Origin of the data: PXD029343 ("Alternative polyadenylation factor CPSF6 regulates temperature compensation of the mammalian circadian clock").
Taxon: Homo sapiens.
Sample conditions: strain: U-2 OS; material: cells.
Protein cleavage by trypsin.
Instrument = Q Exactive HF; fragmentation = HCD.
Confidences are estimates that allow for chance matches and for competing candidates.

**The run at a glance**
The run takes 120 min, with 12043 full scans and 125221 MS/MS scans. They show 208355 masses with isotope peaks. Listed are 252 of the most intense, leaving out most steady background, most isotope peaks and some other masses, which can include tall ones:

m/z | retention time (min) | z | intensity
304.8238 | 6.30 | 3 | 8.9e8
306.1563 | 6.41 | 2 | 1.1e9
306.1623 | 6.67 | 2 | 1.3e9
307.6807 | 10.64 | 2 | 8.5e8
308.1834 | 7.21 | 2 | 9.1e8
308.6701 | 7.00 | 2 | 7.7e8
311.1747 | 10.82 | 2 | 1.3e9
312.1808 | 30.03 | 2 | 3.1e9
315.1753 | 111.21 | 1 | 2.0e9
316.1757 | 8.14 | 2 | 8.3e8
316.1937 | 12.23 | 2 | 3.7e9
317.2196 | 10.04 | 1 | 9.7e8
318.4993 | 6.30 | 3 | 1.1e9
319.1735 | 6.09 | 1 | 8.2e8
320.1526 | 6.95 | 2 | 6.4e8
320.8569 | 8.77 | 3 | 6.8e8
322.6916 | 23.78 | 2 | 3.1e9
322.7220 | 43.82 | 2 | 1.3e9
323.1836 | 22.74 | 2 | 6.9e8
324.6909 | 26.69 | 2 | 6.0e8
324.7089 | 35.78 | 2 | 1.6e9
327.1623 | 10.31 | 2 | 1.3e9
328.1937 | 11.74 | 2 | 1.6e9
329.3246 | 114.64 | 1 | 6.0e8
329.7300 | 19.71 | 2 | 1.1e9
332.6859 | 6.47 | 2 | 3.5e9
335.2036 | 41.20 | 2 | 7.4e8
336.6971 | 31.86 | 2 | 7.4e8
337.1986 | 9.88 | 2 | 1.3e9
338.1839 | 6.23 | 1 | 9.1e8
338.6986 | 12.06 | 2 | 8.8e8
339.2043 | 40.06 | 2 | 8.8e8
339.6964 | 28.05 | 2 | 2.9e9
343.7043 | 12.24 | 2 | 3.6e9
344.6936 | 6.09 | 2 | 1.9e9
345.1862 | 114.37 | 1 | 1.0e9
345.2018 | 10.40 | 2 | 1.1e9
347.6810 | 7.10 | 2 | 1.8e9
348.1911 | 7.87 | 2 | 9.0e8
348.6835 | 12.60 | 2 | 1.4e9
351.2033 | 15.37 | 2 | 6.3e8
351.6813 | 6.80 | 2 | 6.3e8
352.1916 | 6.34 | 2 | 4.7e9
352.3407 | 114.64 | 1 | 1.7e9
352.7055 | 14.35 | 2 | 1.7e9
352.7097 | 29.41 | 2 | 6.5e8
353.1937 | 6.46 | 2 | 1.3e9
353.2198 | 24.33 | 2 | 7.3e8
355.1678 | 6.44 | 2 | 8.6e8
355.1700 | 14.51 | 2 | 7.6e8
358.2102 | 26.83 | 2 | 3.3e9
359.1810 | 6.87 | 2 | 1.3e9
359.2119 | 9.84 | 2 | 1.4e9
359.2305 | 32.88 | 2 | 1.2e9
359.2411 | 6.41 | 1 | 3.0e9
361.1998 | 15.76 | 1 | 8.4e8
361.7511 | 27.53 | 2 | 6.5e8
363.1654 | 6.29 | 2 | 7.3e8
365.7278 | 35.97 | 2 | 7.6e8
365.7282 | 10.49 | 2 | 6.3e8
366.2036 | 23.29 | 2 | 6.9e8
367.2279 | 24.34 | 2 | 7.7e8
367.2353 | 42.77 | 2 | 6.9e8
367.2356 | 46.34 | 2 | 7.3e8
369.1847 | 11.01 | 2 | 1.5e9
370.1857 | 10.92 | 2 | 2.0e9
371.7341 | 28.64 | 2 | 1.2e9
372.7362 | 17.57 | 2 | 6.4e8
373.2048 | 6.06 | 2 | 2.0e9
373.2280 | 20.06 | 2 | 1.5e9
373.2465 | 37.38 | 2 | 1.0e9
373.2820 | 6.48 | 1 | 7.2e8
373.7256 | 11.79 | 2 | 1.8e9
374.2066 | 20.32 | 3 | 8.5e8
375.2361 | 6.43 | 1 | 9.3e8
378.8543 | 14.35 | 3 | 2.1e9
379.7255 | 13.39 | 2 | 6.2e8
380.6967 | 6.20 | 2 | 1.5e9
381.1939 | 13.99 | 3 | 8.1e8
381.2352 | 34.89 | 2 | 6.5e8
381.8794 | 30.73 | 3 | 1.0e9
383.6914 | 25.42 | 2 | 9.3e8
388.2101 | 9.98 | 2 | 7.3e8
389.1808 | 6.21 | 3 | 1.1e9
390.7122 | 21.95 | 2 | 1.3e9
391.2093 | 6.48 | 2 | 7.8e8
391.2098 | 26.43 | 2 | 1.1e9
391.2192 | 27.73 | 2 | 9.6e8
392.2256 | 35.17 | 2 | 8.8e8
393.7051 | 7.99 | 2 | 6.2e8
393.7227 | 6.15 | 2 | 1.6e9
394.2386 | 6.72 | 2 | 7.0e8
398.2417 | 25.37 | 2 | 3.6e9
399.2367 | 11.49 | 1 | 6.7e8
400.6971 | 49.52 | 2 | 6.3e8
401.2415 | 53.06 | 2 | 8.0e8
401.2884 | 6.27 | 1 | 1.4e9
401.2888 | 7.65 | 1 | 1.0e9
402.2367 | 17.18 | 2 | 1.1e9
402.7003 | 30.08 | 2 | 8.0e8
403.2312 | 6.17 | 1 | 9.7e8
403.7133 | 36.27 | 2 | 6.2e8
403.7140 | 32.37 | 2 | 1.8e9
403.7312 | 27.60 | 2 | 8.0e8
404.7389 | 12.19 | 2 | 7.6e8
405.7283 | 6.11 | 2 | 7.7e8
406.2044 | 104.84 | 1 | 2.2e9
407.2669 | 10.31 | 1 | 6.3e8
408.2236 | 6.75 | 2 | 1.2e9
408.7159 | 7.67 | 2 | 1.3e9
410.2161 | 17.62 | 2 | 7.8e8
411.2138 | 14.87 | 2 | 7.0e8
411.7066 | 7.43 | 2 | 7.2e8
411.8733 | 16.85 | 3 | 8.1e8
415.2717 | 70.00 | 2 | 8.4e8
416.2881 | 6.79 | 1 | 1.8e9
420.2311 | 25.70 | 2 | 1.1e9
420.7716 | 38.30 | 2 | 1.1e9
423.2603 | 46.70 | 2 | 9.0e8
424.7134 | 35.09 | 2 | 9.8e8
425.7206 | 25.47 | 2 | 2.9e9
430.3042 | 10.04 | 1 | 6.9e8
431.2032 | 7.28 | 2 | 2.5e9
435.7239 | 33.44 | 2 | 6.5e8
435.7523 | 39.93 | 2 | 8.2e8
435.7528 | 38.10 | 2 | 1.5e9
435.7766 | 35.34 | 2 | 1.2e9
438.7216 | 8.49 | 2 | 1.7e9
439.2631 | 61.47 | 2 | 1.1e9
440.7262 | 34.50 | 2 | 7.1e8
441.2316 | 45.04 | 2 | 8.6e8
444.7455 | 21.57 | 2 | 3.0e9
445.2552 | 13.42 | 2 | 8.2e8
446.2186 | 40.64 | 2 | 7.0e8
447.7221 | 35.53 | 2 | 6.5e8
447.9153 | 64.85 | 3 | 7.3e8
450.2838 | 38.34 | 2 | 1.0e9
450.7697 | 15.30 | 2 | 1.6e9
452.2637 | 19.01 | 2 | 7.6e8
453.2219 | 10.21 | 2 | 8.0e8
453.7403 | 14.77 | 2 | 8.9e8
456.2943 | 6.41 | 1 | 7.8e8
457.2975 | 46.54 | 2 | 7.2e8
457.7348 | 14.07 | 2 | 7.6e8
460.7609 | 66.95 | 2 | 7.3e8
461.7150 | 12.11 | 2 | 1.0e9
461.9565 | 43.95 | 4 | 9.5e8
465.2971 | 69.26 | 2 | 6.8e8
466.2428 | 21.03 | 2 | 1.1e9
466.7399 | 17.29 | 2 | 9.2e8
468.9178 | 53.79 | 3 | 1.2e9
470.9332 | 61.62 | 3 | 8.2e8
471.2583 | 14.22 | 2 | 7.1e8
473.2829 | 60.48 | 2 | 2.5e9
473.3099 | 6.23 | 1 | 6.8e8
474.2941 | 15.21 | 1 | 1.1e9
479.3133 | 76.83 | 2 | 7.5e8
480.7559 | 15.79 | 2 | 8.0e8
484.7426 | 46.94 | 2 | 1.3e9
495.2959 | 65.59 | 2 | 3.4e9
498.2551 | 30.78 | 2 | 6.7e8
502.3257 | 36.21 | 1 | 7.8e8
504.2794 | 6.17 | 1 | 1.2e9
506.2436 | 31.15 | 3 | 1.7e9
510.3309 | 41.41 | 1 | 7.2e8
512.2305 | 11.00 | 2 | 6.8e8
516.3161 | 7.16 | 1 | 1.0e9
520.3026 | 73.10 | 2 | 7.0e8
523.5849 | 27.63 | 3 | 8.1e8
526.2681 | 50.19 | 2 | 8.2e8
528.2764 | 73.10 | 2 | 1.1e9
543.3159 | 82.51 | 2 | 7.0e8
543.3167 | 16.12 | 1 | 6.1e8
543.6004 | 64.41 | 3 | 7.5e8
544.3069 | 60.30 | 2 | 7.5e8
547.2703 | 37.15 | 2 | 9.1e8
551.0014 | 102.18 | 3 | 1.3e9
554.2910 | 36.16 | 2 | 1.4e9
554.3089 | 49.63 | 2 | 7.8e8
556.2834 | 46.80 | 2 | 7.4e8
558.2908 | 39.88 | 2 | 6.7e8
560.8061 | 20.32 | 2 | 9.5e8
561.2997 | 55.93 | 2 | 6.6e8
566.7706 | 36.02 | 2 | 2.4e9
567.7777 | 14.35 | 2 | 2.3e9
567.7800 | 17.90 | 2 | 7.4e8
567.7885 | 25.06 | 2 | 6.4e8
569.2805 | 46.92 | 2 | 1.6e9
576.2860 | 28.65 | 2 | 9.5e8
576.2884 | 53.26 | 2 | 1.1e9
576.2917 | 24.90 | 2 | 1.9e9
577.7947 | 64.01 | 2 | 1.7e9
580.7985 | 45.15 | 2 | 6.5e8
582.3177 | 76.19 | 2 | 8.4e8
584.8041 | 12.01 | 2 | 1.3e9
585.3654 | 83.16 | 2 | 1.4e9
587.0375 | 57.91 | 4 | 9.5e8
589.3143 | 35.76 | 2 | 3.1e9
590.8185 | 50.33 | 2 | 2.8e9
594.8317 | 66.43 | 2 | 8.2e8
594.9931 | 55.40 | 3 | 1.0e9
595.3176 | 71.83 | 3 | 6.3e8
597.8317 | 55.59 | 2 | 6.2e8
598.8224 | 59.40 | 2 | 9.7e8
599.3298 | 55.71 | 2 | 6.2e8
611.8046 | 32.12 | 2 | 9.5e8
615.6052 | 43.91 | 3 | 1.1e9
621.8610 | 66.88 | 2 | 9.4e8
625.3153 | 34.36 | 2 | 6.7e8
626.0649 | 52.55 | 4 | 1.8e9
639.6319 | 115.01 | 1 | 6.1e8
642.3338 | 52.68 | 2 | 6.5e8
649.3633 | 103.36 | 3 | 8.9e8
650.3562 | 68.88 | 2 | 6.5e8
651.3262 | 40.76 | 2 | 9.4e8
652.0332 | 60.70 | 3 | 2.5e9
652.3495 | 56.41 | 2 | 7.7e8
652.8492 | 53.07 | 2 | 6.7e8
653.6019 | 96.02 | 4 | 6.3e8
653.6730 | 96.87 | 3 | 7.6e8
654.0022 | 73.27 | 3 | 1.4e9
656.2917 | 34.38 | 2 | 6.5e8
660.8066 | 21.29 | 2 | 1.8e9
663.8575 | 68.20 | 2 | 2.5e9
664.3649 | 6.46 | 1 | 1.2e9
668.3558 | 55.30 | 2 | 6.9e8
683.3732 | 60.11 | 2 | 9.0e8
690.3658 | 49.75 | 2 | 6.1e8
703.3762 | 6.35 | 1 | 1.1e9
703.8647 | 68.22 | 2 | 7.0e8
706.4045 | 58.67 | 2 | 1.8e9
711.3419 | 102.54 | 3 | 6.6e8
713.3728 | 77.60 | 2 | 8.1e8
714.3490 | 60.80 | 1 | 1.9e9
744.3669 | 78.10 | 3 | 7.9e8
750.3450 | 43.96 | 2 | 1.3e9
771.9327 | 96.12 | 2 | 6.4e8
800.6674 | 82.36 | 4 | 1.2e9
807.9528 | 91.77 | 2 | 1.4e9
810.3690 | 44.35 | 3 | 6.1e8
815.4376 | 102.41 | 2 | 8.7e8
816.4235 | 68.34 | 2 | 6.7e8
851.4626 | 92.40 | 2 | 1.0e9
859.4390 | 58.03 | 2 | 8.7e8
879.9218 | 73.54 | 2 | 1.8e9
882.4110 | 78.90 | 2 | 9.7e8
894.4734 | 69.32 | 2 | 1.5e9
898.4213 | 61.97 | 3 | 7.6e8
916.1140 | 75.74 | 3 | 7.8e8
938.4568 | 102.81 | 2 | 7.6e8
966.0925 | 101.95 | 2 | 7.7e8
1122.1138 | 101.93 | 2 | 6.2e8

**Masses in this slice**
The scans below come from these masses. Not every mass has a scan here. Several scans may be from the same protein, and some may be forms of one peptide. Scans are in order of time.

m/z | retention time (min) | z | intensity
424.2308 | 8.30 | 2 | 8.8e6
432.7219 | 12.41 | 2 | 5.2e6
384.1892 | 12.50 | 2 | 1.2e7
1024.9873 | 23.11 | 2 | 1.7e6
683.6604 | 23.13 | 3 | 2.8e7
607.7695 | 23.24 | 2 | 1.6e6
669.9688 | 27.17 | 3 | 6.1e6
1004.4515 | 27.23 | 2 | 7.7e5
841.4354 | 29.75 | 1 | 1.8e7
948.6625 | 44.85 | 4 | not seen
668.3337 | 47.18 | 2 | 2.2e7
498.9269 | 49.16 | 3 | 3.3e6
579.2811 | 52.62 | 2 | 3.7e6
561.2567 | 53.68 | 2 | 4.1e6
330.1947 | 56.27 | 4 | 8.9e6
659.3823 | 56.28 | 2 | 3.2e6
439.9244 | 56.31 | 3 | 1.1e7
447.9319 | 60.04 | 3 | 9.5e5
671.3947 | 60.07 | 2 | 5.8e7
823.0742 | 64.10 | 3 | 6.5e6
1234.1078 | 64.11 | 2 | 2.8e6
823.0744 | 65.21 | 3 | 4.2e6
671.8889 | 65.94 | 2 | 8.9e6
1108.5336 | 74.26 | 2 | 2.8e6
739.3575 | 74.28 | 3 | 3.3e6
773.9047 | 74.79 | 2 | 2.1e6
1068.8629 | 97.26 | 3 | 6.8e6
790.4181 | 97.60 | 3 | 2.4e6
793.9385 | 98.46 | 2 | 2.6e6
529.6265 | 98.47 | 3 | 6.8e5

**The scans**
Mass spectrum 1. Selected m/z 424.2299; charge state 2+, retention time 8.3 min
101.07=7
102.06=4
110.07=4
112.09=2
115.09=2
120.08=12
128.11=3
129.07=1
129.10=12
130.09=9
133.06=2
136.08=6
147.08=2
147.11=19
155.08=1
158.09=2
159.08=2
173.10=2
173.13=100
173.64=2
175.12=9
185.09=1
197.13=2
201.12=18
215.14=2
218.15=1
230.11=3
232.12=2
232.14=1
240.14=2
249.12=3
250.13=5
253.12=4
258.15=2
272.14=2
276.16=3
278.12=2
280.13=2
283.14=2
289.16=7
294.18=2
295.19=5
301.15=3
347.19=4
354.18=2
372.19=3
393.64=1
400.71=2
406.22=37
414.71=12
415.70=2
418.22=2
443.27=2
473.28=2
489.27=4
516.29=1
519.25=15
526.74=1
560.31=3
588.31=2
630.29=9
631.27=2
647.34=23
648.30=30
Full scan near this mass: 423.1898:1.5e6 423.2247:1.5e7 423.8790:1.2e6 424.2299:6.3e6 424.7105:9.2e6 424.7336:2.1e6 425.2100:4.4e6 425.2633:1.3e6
Best hit: TVSAAAAEK
Conf.: very high
Interpreted peaks: 147.11: y1 +K, 276.16: y2 +E, 347.19: y3 +A, 418.22: y4 +A, 489.27: y5 +A, 560.31: y6 +A, 647.34: y7 +S, 201.12: b2 +TV, 129.10: y1-18, 130.09: y1-17, 258.15: y2-18, 173.13: a2, 159.08: internal SA, 230.11: internal SAA, 301.15: internal SAAA, 102.06: E immonium

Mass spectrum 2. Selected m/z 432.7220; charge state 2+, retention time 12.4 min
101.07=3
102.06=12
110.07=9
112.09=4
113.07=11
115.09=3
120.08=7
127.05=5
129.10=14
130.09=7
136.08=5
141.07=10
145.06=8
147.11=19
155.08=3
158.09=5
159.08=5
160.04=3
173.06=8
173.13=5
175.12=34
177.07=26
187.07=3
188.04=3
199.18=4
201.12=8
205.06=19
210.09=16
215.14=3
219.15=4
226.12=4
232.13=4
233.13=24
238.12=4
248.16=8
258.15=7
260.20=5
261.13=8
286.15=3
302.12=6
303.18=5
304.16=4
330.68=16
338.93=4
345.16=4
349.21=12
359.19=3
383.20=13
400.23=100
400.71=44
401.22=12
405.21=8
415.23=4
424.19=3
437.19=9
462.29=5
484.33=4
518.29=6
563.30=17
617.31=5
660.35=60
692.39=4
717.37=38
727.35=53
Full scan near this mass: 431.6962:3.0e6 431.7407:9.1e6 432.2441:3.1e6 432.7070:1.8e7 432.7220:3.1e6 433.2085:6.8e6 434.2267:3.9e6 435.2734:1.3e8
Best hit: DGETLTTK
Conf.: moderate
Interpreted peaks: 147.11: y1 +K, 248.16: y2 +T, 349.21: y3 +T, 462.29: y4 +L, 692.39: y6 +ET, 173.06: b2 +DG, 129.10: y1-18, 130.09: y1-17, 145.06: a2, 102.06: E immonium

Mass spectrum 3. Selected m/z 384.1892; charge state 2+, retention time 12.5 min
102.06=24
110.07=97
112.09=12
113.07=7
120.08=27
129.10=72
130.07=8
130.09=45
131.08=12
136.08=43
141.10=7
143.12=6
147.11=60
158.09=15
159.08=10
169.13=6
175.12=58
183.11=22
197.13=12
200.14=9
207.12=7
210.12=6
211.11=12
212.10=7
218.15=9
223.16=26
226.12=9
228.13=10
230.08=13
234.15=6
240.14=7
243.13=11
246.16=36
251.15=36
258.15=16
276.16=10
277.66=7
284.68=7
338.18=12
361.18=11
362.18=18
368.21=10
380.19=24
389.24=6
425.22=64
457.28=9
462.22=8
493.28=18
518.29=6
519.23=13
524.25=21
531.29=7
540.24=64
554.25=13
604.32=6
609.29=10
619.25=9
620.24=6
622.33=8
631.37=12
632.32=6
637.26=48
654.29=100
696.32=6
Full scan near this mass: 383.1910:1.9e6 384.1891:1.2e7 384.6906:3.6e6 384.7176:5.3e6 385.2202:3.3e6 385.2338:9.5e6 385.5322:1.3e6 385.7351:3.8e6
Best hit: GSVYDAR
Conf.: high
Interpreted peaks: 175.12: y1 +R, 246.16: y2 +A, 361.18: y3 +D, 524.25: y4 +Y, 158.09: y1-17, 226.12: b3-18, 112.09: R-17 immonium, 136.08: Y immonium

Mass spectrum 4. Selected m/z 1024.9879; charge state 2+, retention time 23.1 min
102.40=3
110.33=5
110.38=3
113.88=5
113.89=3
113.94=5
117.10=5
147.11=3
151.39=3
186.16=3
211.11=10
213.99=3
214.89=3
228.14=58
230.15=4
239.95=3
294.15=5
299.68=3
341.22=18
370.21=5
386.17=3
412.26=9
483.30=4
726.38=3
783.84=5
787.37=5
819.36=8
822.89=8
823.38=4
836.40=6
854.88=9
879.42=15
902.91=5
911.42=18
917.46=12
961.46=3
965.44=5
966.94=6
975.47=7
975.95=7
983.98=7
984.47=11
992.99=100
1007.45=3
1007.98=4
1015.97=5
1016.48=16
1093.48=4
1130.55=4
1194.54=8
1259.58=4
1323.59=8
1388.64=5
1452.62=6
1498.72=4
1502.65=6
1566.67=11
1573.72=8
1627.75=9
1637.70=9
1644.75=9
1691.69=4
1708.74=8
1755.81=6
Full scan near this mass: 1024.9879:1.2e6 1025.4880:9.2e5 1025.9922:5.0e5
Best hit: VQIAANEETQEREEQM(ox)K
Conf.: very high
Interpreted peaks: 147.11: y1 +K, 294.15: y2 +M(ox), 836.40: y6, 965.44: y7 +E, 1093.48: y8 +Q, 1194.54: y9 +T, 1323.59: y10 +E, 1452.62: y11 +E, 1566.67: y12 +N, 783.84: y12(2+), 1637.70: y13 +A, 819.36: y13(2+), 1708.74: y14 +A, 854.88: y14(2+), 911.42: y15(2+) +I, 975.47: y16(2+) +Q, 228.14: b2 +VQ, 341.22: b3 +I, 412.26: b4 +A, 483.30: b5 +A, 726.38: b7 +NE, 1498.72: b13, 1627.75: b14 +E, 1755.81: b15 +Q, 230.15: y2-64, 1130.55: y9-64, 1259.58: y10-64, 1388.64: y11-64, 1573.72: y13-64, 1644.75: y14-64, 1691.69: y14-17, 879.42: y15-64(2+), 902.91: y15-17(2+), 966.94: y16-17(2+), 211.11: b2-17, 992.99: prec-64(2+), 1015.97: prec-18(2+), 1016.48: prec-17(2+), 370.21: internal IAAN, 386.17: internal AANE

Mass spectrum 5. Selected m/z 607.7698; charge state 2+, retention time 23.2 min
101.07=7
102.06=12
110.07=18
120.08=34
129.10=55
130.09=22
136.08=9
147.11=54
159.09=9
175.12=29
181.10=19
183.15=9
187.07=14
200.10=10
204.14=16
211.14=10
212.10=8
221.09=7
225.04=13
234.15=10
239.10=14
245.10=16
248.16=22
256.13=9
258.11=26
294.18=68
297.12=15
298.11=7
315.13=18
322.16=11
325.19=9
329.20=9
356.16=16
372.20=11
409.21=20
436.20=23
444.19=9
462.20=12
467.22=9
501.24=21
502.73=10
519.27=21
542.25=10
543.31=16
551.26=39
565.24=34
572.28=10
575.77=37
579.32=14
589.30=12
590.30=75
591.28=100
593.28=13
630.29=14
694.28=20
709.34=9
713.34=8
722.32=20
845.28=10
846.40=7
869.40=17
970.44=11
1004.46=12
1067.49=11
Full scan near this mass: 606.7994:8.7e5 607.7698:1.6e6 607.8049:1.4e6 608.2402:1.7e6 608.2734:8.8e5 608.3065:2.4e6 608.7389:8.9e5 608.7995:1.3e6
Best hit: M(ox)PTFESEETK
Conf.: very high
Interpreted peaks: 147.11: y1 +K, 248.16: y2 +T, 593.28: y5 +SEE, 722.32: y6 +E, 869.40: y7 +F, 970.44: y8 +T, 1067.49: y9 +P, 245.10: b2 +M(ox)P, 129.10: y1-18, 130.09: y1-17, 181.10: b2-64, 575.77: prec-64(2+), 102.06: E immonium, 120.08: F immonium

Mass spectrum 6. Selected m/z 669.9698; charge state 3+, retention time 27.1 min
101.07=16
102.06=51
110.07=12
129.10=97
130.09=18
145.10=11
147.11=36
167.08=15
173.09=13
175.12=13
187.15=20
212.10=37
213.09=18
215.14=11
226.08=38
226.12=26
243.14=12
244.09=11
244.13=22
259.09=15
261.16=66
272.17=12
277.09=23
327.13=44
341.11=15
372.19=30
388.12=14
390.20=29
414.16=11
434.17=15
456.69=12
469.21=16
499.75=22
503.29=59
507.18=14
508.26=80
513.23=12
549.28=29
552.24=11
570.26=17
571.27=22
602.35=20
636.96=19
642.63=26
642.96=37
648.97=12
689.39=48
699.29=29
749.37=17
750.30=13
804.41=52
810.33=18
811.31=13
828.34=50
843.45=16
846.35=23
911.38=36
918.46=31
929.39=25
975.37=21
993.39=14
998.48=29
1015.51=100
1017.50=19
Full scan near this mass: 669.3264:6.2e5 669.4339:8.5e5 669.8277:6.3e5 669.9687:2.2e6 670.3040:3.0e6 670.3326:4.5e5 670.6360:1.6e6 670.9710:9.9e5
Best hit: ENDKTEEM(ox)PNDSVLENK
Conf.: very high
Interpreted peaks: 147.11: y1 +K, 261.16: y2 +N, 390.20: y3 +E, 503.29: y4 +L, 602.35: y5 +V, 689.39: y6 +S, 804.41: y7 +D, 918.46: y8 +N, 1015.51: y9 +P, 508.26: y9(2+), 244.09: b2 +EN, 846.35: b7, 993.39: b8 +M(ox), 129.10: y1-18, 130.09: y1-17, 244.13: y2-17, 372.19: y3-18, 998.48: y9-17, 499.75: y9-17(2+), 226.08: b2-18, 341.11: b3-18, 469.21: b4-18, 570.26: b5-18, 699.29: b6-18, 828.34: b7-18, 929.39: b8-64, 975.37: b8-18, 102.06: a1, 212.10: internal PN, 215.14: internal LE-28, 243.14: internal LE, 259.09: internal EE, 277.09: internal EM(ox), 327.13: internal PND, 414.16: internal PNDS, 507.18: internal TEEM(ox), 513.23: internal PNDSV

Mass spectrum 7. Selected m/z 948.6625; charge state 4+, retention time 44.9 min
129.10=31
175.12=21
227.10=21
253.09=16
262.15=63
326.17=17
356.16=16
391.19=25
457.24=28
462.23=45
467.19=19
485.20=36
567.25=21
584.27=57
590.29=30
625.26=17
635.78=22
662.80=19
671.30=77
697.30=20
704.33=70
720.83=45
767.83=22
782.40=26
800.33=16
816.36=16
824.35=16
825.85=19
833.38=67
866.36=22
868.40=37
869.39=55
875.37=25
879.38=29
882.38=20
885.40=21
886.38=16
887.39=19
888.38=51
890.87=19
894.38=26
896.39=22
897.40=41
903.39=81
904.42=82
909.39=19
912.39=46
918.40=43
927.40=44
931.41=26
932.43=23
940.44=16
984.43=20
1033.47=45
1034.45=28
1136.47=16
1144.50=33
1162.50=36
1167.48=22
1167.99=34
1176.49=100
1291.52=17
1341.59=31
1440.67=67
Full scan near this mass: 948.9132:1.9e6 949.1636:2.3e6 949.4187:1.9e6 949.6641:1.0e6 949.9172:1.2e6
Best hit: AKQEPEVN(deam)GGSGDAVPSGNEVSENM(ox)EEEAENQAESR
Conf.: moderate
Interpreted peaks: 175.12: y1 +R, 262.15: y2 +S, 391.19: y3 +E, 462.23: y4 +A, 590.29: y5 +Q, 704.33: y6 +N, 833.38: y7 +E, 904.42: y8 +A, 1033.47: y9 +E, 1162.50: y10 +E, 1176.49: y21(2+), 457.24: b4, 782.40: b7 +PEV, 635.78: b13(2+), 1341.59: b14 +A, 671.30: b14(2+), 1440.67: b15 +V, 720.83: b15(2+), 816.36: y7-17, 887.39: y8-17, 1144.50: y10-18, 1167.48: y21-18(2+), 1167.99: y21-17(2+), 662.80: b14-17(2+), 227.10: internal EP, 326.17: internal PEV, 356.16: internal PSGN, 485.20: internal PSGNE, 584.27: internal PSGNEV

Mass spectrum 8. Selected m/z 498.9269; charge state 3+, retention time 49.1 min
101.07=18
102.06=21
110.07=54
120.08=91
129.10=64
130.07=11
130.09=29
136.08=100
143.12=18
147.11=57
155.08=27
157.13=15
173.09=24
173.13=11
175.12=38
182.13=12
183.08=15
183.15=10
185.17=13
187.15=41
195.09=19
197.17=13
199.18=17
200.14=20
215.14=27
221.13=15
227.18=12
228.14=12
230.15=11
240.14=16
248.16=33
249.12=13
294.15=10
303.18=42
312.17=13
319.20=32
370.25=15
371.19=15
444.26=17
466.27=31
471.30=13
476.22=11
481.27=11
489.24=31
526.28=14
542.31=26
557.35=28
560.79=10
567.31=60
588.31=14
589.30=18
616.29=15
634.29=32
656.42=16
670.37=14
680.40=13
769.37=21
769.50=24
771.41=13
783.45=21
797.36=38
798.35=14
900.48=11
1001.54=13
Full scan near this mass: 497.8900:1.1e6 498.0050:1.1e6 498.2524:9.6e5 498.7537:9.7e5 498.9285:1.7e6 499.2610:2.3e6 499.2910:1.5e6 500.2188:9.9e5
Best hit: EAVGHTGYLTFATK
Conf.: very high
Interpreted peaks: 147.11: y1 +K, 248.16: y2 +T, 319.20: y3 +A, 466.27: y4 +F, 567.31: y5 +T, 680.40: y6 +L, 900.48: y8 +GY, 1001.54: y9 +T, 129.10: y1-18, 130.09: y1-17, 230.15: y2-18, 560.79: y10-18(2+), 589.30: y11-18(2+), 183.08: b2-18, 476.22: b5-18, 634.29: b7-18, 797.36: b8-18, 102.06: a1, 173.09: a2, 187.15: internal LT-28, 195.09: internal GH, 215.14: internal LT, 221.13: internal TF-28, 228.14: internal AVG, 249.12: internal TF, 110.07: H immonium, 120.08: F immonium, 136.08: Y immonium

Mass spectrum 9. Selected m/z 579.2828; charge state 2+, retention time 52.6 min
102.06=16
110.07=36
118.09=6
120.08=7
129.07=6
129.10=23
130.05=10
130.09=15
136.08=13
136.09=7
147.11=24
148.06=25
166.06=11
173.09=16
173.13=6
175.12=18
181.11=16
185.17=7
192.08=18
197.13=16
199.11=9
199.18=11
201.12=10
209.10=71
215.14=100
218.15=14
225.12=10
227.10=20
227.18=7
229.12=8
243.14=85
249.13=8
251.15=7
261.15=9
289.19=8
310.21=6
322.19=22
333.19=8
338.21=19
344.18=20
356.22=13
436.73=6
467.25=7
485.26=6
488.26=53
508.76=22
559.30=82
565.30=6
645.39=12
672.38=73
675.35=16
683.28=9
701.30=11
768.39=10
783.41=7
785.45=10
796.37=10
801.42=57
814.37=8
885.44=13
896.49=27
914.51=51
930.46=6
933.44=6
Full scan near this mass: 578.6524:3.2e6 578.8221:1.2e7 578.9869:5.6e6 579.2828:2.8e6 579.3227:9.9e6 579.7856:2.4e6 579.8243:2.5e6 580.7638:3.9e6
Best hit: SLM(ox)DHTIPEV
Conf.: low
Interpreted peaks: 118.09: y1 +V, 344.18: y3 +PE, 201.12: b2 +SL, 701.30: b6, 814.37: b7 +I, 229.12: y2-18, 683.28: b6-18, 796.37: b7-18, 173.13: a2, 102.06: E immonium, 110.07: H immonium

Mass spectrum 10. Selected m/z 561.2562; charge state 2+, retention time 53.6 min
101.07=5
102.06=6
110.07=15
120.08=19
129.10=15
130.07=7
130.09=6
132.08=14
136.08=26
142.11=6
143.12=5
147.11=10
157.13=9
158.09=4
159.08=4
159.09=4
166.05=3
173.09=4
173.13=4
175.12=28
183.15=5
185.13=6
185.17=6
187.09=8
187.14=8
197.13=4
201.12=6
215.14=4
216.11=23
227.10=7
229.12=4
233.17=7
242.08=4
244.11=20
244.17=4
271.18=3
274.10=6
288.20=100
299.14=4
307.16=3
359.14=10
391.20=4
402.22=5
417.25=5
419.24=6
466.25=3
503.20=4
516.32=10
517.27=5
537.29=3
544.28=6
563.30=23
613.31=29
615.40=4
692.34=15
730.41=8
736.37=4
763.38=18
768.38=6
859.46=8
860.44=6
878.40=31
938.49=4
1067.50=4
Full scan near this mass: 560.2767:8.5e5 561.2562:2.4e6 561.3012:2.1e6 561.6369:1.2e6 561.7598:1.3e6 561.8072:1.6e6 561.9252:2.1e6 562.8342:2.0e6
Best hit: GWDAEGSPFR
Conf.: very high
Interpreted peaks: 175.12: y1 +R, 419.24: y3 +PF, 563.30: y5 +GS, 692.34: y6 +E, 763.38: y7 +A, 878.40: y8 +D, 244.11: b2 +GW, 359.14: b3 +D, 158.09: y1-17, 402.22: y3-17, 216.11: a2, 274.10: internal EGS, 102.06: E immonium, 120.08: F immonium, 159.09: W immonium

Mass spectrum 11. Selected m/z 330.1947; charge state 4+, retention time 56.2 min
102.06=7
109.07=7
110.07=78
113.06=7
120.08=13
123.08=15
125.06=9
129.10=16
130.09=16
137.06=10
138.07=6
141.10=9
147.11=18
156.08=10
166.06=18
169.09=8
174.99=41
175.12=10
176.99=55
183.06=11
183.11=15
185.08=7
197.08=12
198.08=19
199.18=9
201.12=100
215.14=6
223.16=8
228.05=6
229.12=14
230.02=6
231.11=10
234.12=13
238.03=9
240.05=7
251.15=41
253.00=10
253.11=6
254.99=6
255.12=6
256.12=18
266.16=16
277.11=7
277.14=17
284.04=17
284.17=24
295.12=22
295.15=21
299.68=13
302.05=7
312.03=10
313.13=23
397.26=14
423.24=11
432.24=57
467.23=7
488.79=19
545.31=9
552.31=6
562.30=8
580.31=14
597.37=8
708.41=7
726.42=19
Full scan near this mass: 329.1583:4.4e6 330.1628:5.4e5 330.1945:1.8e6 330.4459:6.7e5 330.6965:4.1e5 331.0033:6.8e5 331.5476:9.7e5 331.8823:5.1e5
Best hit: LDLIHESILHK
Conf.: very high
Interpreted peaks: 147.11: y1 +K, 284.17: y2 +H, 397.26: y3 +L, 597.37: y5 +SI, 726.42: y6 +E, 432.24: y7(2+) +H, 488.79: y8(2+) +I, 229.12: b2 +LD, 129.10: y1-18, 130.09: y1-17, 266.16: y2-18, 708.41: y6-18, 423.24: y7-18(2+), 201.12: a2, 467.23: internal IHES, 102.06: E immonium, 110.07: H immonium

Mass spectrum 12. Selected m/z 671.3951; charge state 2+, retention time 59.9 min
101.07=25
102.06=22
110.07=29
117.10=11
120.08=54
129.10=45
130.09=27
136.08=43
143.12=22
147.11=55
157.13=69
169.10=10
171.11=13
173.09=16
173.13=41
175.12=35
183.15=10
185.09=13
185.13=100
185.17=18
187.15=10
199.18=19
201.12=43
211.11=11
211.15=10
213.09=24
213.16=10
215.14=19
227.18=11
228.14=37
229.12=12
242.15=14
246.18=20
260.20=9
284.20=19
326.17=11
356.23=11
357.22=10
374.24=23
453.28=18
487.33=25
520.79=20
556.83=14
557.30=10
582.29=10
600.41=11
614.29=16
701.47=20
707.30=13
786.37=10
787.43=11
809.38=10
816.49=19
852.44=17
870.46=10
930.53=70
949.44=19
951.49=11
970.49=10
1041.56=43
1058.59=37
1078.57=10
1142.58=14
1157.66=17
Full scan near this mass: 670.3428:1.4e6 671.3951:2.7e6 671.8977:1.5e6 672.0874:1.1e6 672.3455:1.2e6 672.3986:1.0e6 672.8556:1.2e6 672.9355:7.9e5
Best hit: ALVQNDTLLQVK
Conf.: very high
Interpreted peaks: 147.11: y1 +K, 246.18: y2 +V, 374.24: y3 +Q, 487.33: y4 +L, 600.41: y5 +L, 701.47: y6 +T, 930.53: y8 +ND, 1058.59: y9 +Q, 1157.66: y10 +V, 185.13: b2 +AL, 284.20: b3 +V, 129.10: y1-18, 130.09: y1-17, 356.23: y3-18, 357.22: y3-17, 1041.56: y9-17, 520.79: y9-18(2+), 157.13: a2, 185.17: internal LV-28, 187.15: internal TL-28, 199.18: internal LL-28, 213.16: internal LV, 215.14: internal TL, 227.18: internal LL, 228.14: internal VQ, 242.15: internal LQ, 101.07: Q immonium

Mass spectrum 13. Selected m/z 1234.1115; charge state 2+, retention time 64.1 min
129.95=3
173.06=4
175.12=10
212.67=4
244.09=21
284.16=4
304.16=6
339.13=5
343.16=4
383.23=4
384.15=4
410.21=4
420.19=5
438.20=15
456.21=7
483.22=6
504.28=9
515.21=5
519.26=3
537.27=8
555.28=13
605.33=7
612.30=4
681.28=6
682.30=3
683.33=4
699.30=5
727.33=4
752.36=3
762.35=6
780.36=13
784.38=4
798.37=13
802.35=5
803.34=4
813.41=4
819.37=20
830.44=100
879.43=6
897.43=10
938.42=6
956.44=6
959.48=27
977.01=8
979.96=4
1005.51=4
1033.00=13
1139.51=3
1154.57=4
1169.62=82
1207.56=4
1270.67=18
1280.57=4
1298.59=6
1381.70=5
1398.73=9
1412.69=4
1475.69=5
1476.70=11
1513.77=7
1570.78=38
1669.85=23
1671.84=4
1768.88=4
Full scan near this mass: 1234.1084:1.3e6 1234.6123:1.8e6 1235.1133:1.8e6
Best hit: DGAVN(deam)GPSVVGDQTPIEPQTSIER
Conf.: very high
Interpreted peaks: 175.12: y1 +R, 304.16: y2 +E, 504.28: y4 +SI, 605.33: y5 +T, 830.44: y7 +PQ, 959.48: y8 +E, 1169.62: y10 +PI, 1270.67: y11 +T, 1398.73: y12 +Q, 1513.77: y13 +D, 1570.78: y14 +G, 1669.85: y15 +V, 977.01: y18(2+) +PSV, 1005.51: y19(2+) +G, 173.06: b2 +DG, 244.09: b3 +A, 343.16: b4 +V, 515.21: b6 +N(deam)G, 699.30: b8 +PS, 798.37: b9 +V, 897.43: b10 +V, 1298.59: b14, 813.41: y7-17, 1381.70: y12-17, 780.36: b9-18, 879.43: b10-18, 284.16: internal PSV, 383.23: internal PSVV, 456.21: internal EPQT, 555.28: internal PSVVGD

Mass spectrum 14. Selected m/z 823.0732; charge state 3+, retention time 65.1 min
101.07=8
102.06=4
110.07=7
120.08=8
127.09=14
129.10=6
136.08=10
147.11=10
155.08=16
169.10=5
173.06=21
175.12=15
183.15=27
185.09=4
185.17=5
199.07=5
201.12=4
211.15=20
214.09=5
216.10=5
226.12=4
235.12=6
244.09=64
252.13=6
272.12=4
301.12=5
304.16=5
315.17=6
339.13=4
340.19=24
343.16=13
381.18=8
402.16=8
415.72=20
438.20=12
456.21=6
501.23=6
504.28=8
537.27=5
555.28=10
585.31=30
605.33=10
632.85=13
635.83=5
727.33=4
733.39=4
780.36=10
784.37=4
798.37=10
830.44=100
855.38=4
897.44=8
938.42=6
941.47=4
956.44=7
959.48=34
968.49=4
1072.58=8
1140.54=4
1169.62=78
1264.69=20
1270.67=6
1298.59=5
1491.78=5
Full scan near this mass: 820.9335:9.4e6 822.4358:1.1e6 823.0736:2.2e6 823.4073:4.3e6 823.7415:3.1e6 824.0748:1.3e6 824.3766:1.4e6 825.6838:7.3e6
The same neutral mass as scan 13, in a different charge state. Recurring here: that scan's y1, y2, y4, y5, y7, y8, y10 and y11.
Best hit: DGAVN(deam)GPSVVGDQTPIEPQTSIER
Conf.: high
Interpreted peaks: 175.12: y1 +R, 304.16: y2 +E, 504.28: y4 +SI, 605.33: y5 +T, 733.39: y6 +Q, 830.44: y7 +P, 415.72: y7(2+), 959.48: y8 +E, 1169.62: y10 +PI, 585.31: y10(2+), 1270.67: y11 +T, 635.83: y11(2+), 173.06: b2 +DG, 244.09: b3 +A, 343.16: b4 +V, 798.37: b9, 897.44: b10 +V, 1298.59: b14, 941.47: y8-18, 968.49: y18-17(2+), 780.36: b9-18, 216.10: a3, 315.17: a4, 127.09: internal GP-28, 155.08: internal GP, 183.15: internal PI-28, 185.09: internal PS, 201.12: internal SI, 211.15: internal PI, 226.12: internal PQ, 272.12: internal VN(deam)G, 301.12: internal GDQ, 340.19: internal PIE, 402.16: internal GDQT, 456.21: internal EPQT, 555.28: internal PSVVGD, 101.07: Q immonium, 102.06: E immonium

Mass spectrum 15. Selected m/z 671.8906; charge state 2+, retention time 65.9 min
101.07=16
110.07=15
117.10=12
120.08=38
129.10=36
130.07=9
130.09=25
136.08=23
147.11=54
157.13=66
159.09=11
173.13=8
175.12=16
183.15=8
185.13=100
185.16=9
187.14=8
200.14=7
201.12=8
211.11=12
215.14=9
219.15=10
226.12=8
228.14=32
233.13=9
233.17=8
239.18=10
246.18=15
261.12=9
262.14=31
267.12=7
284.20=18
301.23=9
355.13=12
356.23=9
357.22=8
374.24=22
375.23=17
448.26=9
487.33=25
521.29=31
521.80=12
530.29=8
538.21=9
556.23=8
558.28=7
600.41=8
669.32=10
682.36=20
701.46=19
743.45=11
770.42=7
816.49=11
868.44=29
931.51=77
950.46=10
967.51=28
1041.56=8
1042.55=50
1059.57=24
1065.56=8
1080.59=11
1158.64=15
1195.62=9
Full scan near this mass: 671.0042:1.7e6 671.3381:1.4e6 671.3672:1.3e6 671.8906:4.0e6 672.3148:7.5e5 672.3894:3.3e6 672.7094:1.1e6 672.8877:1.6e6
Compared with scan 12, the neutral mass is about 0.99 Da heavier. Shared peaks include scan 12's b2, b3, y1, y2, y3, y4, y5 and y6. Moved by the same mass: that scan's y8 to 931.51, y9 to 1059.57, y10 to 1158.64.
Best hit: ALVQN(deam)DTLLQVK
Conf.: very high
Interpreted peaks: 147.11: y1 +K, 246.18: y2 +V, 374.24: y3 +Q, 487.33: y4 +L, 600.41: y5 +L, 701.46: y6 +T, 816.49: y7 +D, 931.51: y8 +N(deam), 1059.57: y9 +Q, 530.29: y9(2+), 1158.64: y10 +V, 185.13: b2 +AL, 284.20: b3 +V, 129.10: y1-18, 130.09: y1-17, 356.23: y3-18, 357.22: y3-17, 1041.56: y9-18, 1042.55: y9-17, 521.29: y9-18(2+), 157.13: a2, 187.14: internal TL-28, 200.14: internal VQ-28, 215.14: internal TL, 228.14: internal VQ, 101.07: Q immonium

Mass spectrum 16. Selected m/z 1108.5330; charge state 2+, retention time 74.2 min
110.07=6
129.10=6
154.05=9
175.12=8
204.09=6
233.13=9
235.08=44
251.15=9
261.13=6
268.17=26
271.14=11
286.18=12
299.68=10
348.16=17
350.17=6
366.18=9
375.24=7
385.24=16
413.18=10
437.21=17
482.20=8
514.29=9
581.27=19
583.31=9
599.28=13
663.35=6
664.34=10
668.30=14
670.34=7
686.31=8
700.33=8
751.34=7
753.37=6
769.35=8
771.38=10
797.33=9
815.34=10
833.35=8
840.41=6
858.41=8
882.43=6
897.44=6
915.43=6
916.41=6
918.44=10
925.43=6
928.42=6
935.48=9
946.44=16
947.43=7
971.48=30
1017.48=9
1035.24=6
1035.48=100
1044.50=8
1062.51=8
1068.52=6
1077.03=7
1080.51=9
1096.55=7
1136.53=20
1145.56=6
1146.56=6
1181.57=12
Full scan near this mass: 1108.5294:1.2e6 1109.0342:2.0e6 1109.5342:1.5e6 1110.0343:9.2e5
Best hit: ATLVESSTSGFTPGGGGSSVSM(ox)IA
Conf.: high
Interpreted peaks: 350.17: y3 +M(ox)IA, 437.21: y4 +S, 1035.48: y12, 1136.53: y13 +T, 286.18: b3 +ATL, 385.24: b4 +V, 514.29: b5 +E, 1080.51: b11, 1181.57: b12 +T, 971.48: y12-64, 1017.48: y12-18, 268.17: b3-18, 583.31: b6-18, 670.34: b7-18, 771.38: b8-18, 858.41: b9-18, 1062.51: b11-18, 348.16: internal SM(ox)I, 413.18: internal PGGGGS

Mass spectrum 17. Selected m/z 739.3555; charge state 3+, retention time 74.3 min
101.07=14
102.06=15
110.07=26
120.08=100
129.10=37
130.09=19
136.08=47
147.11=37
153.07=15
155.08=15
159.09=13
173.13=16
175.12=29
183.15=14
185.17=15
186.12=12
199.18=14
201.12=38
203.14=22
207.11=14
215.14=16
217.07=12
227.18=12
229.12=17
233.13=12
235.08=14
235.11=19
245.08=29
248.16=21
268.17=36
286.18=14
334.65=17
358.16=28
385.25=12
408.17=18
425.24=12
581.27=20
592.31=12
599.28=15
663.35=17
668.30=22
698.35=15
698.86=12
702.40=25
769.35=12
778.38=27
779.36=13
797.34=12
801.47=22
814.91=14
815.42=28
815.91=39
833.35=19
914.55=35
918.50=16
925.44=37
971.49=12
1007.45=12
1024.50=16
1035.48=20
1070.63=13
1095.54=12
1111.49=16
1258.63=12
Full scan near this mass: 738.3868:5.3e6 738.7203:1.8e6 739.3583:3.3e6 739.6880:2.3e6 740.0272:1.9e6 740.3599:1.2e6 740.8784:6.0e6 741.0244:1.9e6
Best hit: ATLVESSTSGFTPGGGGSSVSM(ox)IA
Conf.: low
Close rivals: ATLVESSTSGFTP(ox)GGGGSSVSMIA (very low)
Interpreted peaks for the first candidate: 203.14: y2 +IA, 1035.48: y12, 286.18: b3 +ATL, 385.25: b4 +V, 155.08: b2-18, 268.17: b3-18, 102.06: E immonium, 120.08: F immonium

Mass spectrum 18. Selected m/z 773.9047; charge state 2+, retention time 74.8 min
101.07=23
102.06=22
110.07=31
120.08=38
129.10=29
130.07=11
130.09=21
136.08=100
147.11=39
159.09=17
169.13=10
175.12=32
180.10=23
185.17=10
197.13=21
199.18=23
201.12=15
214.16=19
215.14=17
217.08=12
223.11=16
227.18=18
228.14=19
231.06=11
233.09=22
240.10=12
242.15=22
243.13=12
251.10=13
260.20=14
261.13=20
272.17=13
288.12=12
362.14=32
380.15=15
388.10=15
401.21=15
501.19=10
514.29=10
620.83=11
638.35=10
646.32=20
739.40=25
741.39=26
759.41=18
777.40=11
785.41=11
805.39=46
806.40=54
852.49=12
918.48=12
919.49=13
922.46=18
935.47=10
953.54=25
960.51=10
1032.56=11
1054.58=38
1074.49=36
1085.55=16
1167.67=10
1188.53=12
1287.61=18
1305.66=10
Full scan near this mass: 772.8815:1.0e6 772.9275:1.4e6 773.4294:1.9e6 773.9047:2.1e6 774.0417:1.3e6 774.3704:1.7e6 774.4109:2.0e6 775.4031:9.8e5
Best hit: QILQEEGPTAFWK
Conf.: low
Interpreted peaks: 147.11: y1 +K, 935.47: y8, 1305.66: y11 +LQE, 242.15: b2 +QI, 741.39: b6, 129.10: y1-18, 130.09: y1-17, 101.07: a1, 214.16: a2, 102.06: E immonium, 120.08: F immonium, 159.09: W immonium

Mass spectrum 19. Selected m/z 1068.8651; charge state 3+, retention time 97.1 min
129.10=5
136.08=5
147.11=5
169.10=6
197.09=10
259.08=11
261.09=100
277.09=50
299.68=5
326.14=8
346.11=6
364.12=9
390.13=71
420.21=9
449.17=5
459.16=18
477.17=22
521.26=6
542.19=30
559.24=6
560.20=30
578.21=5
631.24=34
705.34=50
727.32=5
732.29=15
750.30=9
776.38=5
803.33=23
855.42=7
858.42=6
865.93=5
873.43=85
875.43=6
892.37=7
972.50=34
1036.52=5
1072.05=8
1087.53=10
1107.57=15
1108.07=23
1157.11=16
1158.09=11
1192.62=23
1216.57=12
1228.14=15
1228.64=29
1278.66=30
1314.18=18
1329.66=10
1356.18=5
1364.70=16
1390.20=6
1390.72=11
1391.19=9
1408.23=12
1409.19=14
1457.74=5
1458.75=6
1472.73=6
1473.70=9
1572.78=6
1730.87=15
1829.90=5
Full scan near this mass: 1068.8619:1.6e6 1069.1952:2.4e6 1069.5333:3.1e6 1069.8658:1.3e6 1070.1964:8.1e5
Best hit: (ac)-AM(ox)ESTATAAVAAELVSADKIEDVPAPSTSADK
Conf.: very high
Interpreted peaks: 147.11: y1 +K, 420.21: y4 +SAD, 521.26: y5 +T, 705.34: y7 +PS, 776.38: y8 +A, 873.43: y9 +P, 972.50: y10 +V, 1087.53: y11 +D, 1216.57: y12 +E, 1329.66: y13 +I, 1457.74: y14 +K, 1572.78: y15 +D, 1730.87: y17 +SA, 865.93: y17(2+), 1829.90: y18 +V, 1036.52: y20(2+) +EL, 1072.05: y21(2+) +A, 1107.57: y22(2+) +A, 1157.11: y23(2+) +V, 1192.62: y24(2+) +A, 1228.14: y25(2+) +A, 1278.66: y26(2+) +T, 1314.18: y27(2+) +A, 1364.70: y28(2+) +T, 1408.23: y29(2+) +S, 1472.73: y30(2+) +E, 261.09: b2 +(ac)-AM(ox), 390.13: b3 +E, 477.17: b4 +S, 578.21: b5 +T, 750.30: b7 +AT, 892.37: b9 +AA, 129.10: y1-18, 855.42: y9-18, 1356.18: y28-17(2+), 197.09: b2-64, 326.14: b3-64, 459.16: b4-18, 560.20: b5-18, 631.24: b6-18, 732.29: b7-18, 803.33: b8-18, 449.17: a4, 169.10: internal PA, 259.08: internal M(ox)E-18, 277.09: internal M(ox)E, 346.11: internal M(ox)ES-18, 364.12: internal M(ox)ES, 559.24: internal PSTSAD, 1108.07: y22(2+)+i, 1228.64: y25(2+)+i, 1458.75: y14+i

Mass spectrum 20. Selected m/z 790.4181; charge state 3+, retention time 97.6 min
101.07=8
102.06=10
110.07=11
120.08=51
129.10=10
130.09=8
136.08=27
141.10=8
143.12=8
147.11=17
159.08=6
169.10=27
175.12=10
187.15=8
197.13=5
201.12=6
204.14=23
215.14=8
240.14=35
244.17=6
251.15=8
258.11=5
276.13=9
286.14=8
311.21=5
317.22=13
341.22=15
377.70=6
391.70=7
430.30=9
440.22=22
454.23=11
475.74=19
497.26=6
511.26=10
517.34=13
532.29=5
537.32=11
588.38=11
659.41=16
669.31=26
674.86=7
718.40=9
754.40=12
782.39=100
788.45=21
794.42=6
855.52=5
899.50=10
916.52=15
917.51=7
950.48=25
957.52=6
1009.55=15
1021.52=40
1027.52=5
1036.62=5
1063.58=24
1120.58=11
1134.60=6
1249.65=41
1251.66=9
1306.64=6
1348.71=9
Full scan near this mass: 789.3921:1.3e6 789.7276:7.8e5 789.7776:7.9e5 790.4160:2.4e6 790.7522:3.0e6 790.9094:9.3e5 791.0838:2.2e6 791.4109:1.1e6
Best hit: HLVM(ox)GDIPAAVN(deam)AFQEAASLLGK
Conf.: very high
Interpreted peaks: 147.11: y1 +K, 204.14: y2 +G, 317.22: y3 +L, 430.30: y4 +L, 517.34: y5 +S, 588.38: y6 +A, 659.41: y7 +A, 788.45: y8 +E, 916.52: y9 +Q, 1063.58: y10 +F, 532.29: y10(2+), 1249.65: y12 +N(deam)A, 1348.71: y13 +V, 674.86: y13(2+), 794.42: y16(2+) +PAA, 251.15: b2 +HL, 497.26: b4 +VM(ox), 669.31: b6 +GD, 782.39: b7 +I, 391.70: b7(2+), 440.22: b8(2+) +P, 950.48: b9 +A, 475.74: b9(2+), 1021.52: b10 +A, 511.26: b10(2+), 1120.58: b11 +V, 1306.64: b13 +N(deam)A, 129.10: y1-18, 130.09: y1-17, 899.50: y9-17, 718.40: b7-64, 957.52: b10-64, 141.10: internal PA-28, 159.08: internal AS, 169.10: internal PA, 201.12: internal SL, 240.14: internal PAA, 258.11: internal QE, 276.13: internal FQ, 286.14: internal GDI, 454.23: internal PAAVN(deam), 101.07: Q immonium, 102.06: E immonium, 110.07: H immonium, 120.08: F immonium

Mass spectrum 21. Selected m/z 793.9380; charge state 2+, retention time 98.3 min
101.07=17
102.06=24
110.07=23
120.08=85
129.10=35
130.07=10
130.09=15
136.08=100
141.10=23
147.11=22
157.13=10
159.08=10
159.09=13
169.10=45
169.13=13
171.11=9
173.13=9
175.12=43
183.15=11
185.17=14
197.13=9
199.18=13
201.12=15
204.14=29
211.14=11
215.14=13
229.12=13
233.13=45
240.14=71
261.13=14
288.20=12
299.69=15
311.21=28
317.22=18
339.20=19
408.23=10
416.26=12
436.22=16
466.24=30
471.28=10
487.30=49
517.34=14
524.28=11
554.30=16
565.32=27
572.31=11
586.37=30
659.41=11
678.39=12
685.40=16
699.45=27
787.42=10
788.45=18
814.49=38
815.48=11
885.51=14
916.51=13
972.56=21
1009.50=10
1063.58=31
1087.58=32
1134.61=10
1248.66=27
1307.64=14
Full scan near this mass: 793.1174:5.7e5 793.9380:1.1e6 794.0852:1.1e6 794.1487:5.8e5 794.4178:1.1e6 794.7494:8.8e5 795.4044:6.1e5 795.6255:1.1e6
Relative to scan 20, the neutral mass is about 782.37 Da lighter. Recurring here: scan 20's y1, y2, y3, y5, y7, y8, y9 and y10.
Best hit: PAAVNAFQEAASLLGK
Conf.: very high
Interpreted peaks: 147.11: y1 +K, 204.14: y2 +G, 317.22: y3 +L, 517.34: y5 +SL, 659.41: y7 +AA, 788.45: y8 +E, 916.51: y9 +Q, 1063.58: y10 +F, 1134.61: y11 +A, 1248.66: y12 +N, 169.10: b2 +PA, 240.14: b3 +A, 339.20: b4 +V, 524.28: b6 +NA, 129.10: y1-18, 130.09: y1-17, 436.22: b5-17, 141.10: a2, 311.21: a4, 101.07: Q immonium, 102.06: E immonium, 120.08: F immonium

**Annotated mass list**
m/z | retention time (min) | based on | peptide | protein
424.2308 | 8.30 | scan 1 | TVSAAAAEK | NUDCD3
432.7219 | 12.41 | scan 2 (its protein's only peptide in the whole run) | DGETLTTK (uncertain) | FDX1, if the peptide is right (rests on one peptide)
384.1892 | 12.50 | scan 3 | GSVYDAR | SLC25A19
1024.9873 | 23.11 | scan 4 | VQIAANEETQEREEQM(ox)K | NASP
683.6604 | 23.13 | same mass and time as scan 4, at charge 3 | VQIAANEETQEREEQM(ox)K | NASP
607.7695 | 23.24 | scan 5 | M(ox)PTFESEETK | STRN3
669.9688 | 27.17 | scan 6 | ENDKTEEM(ox)PNDSVLENK | NASP
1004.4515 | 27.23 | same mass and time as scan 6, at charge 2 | ENDKTEEM(ox)PNDSVLENK | NASP
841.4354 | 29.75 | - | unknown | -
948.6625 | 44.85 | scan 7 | AKQEPEVN(deam)GGSGDAVPSGNEVSENM(ox)EEEAENQAESR (uncertain) | NASP, if the peptide is right
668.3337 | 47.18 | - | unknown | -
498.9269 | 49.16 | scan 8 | EAVGHTGYLTFATK | TRMT61A
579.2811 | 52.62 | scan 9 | SLM(ox)DHTIPEV (only a guess) | SDCBP, if the peptide is right
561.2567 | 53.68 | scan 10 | GWDAEGSPFR | NUDCD3
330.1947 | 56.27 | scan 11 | LDLIHESILHK | EIF4G2
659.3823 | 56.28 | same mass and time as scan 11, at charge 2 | LDLIHESILHK | EIF4G2
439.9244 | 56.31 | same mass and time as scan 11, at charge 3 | LDLIHESILHK | EIF4G2
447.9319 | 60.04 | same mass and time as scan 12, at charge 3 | ALVQNDTLLQVK | H1-10
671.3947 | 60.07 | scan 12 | ALVQNDTLLQVK | H1-10
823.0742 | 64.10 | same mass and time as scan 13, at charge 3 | DGAVN(deam)GPSVVGDQTPIEPQTSIER | NASP
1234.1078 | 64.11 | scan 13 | DGAVN(deam)GPSVVGDQTPIEPQTSIER | NASP
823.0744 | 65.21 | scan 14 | DGAVN(deam)GPSVVGDQTPIEPQTSIER | NASP
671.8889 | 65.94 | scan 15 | ALVQN(deam)DTLLQVK | H1-10
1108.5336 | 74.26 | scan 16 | ATLVESSTSGFTPGGGGSSVSM(ox)IA | NASP
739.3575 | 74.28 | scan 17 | ATLVESSTSGFTPGGGGSSVSM(ox)IA (only a guess) | NASP, if the peptide is right
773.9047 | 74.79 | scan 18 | QILQEEGPTAFWK (uncertain) | SLC25A19, if the peptide is right
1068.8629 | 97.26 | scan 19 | (ac)-AM(ox)ESTATAAVAAELVSADKIEDVPAPSTSADK | NASP
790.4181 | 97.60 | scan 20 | HLVM(ox)GDIPAAVN(deam)AFQEAASLLGK | NASP
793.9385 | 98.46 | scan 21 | PAAVNAFQEAASLLGK | NASP
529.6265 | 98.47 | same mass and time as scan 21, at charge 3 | PAAVNAFQEAASLLGK | NASP

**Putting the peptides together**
- Scans 1 and 10: 2 peptides of NudC domain-containing protein 3 (NUDCD3, Q8IVD9). These scans cover residues 98-106 and 334-343 of its 361 residues.
- Scans 4, 6, 13, 14, 16, 19, 20 and 21: 7 peptides of Nuclear autoantigenic sperm protein (NASP, P49321). These scans cover residues 2-33, 53-75, 377-400, 456-472, 486-502 and 672-695 of its 788 residues. Scans 7 and 17 may belong here too.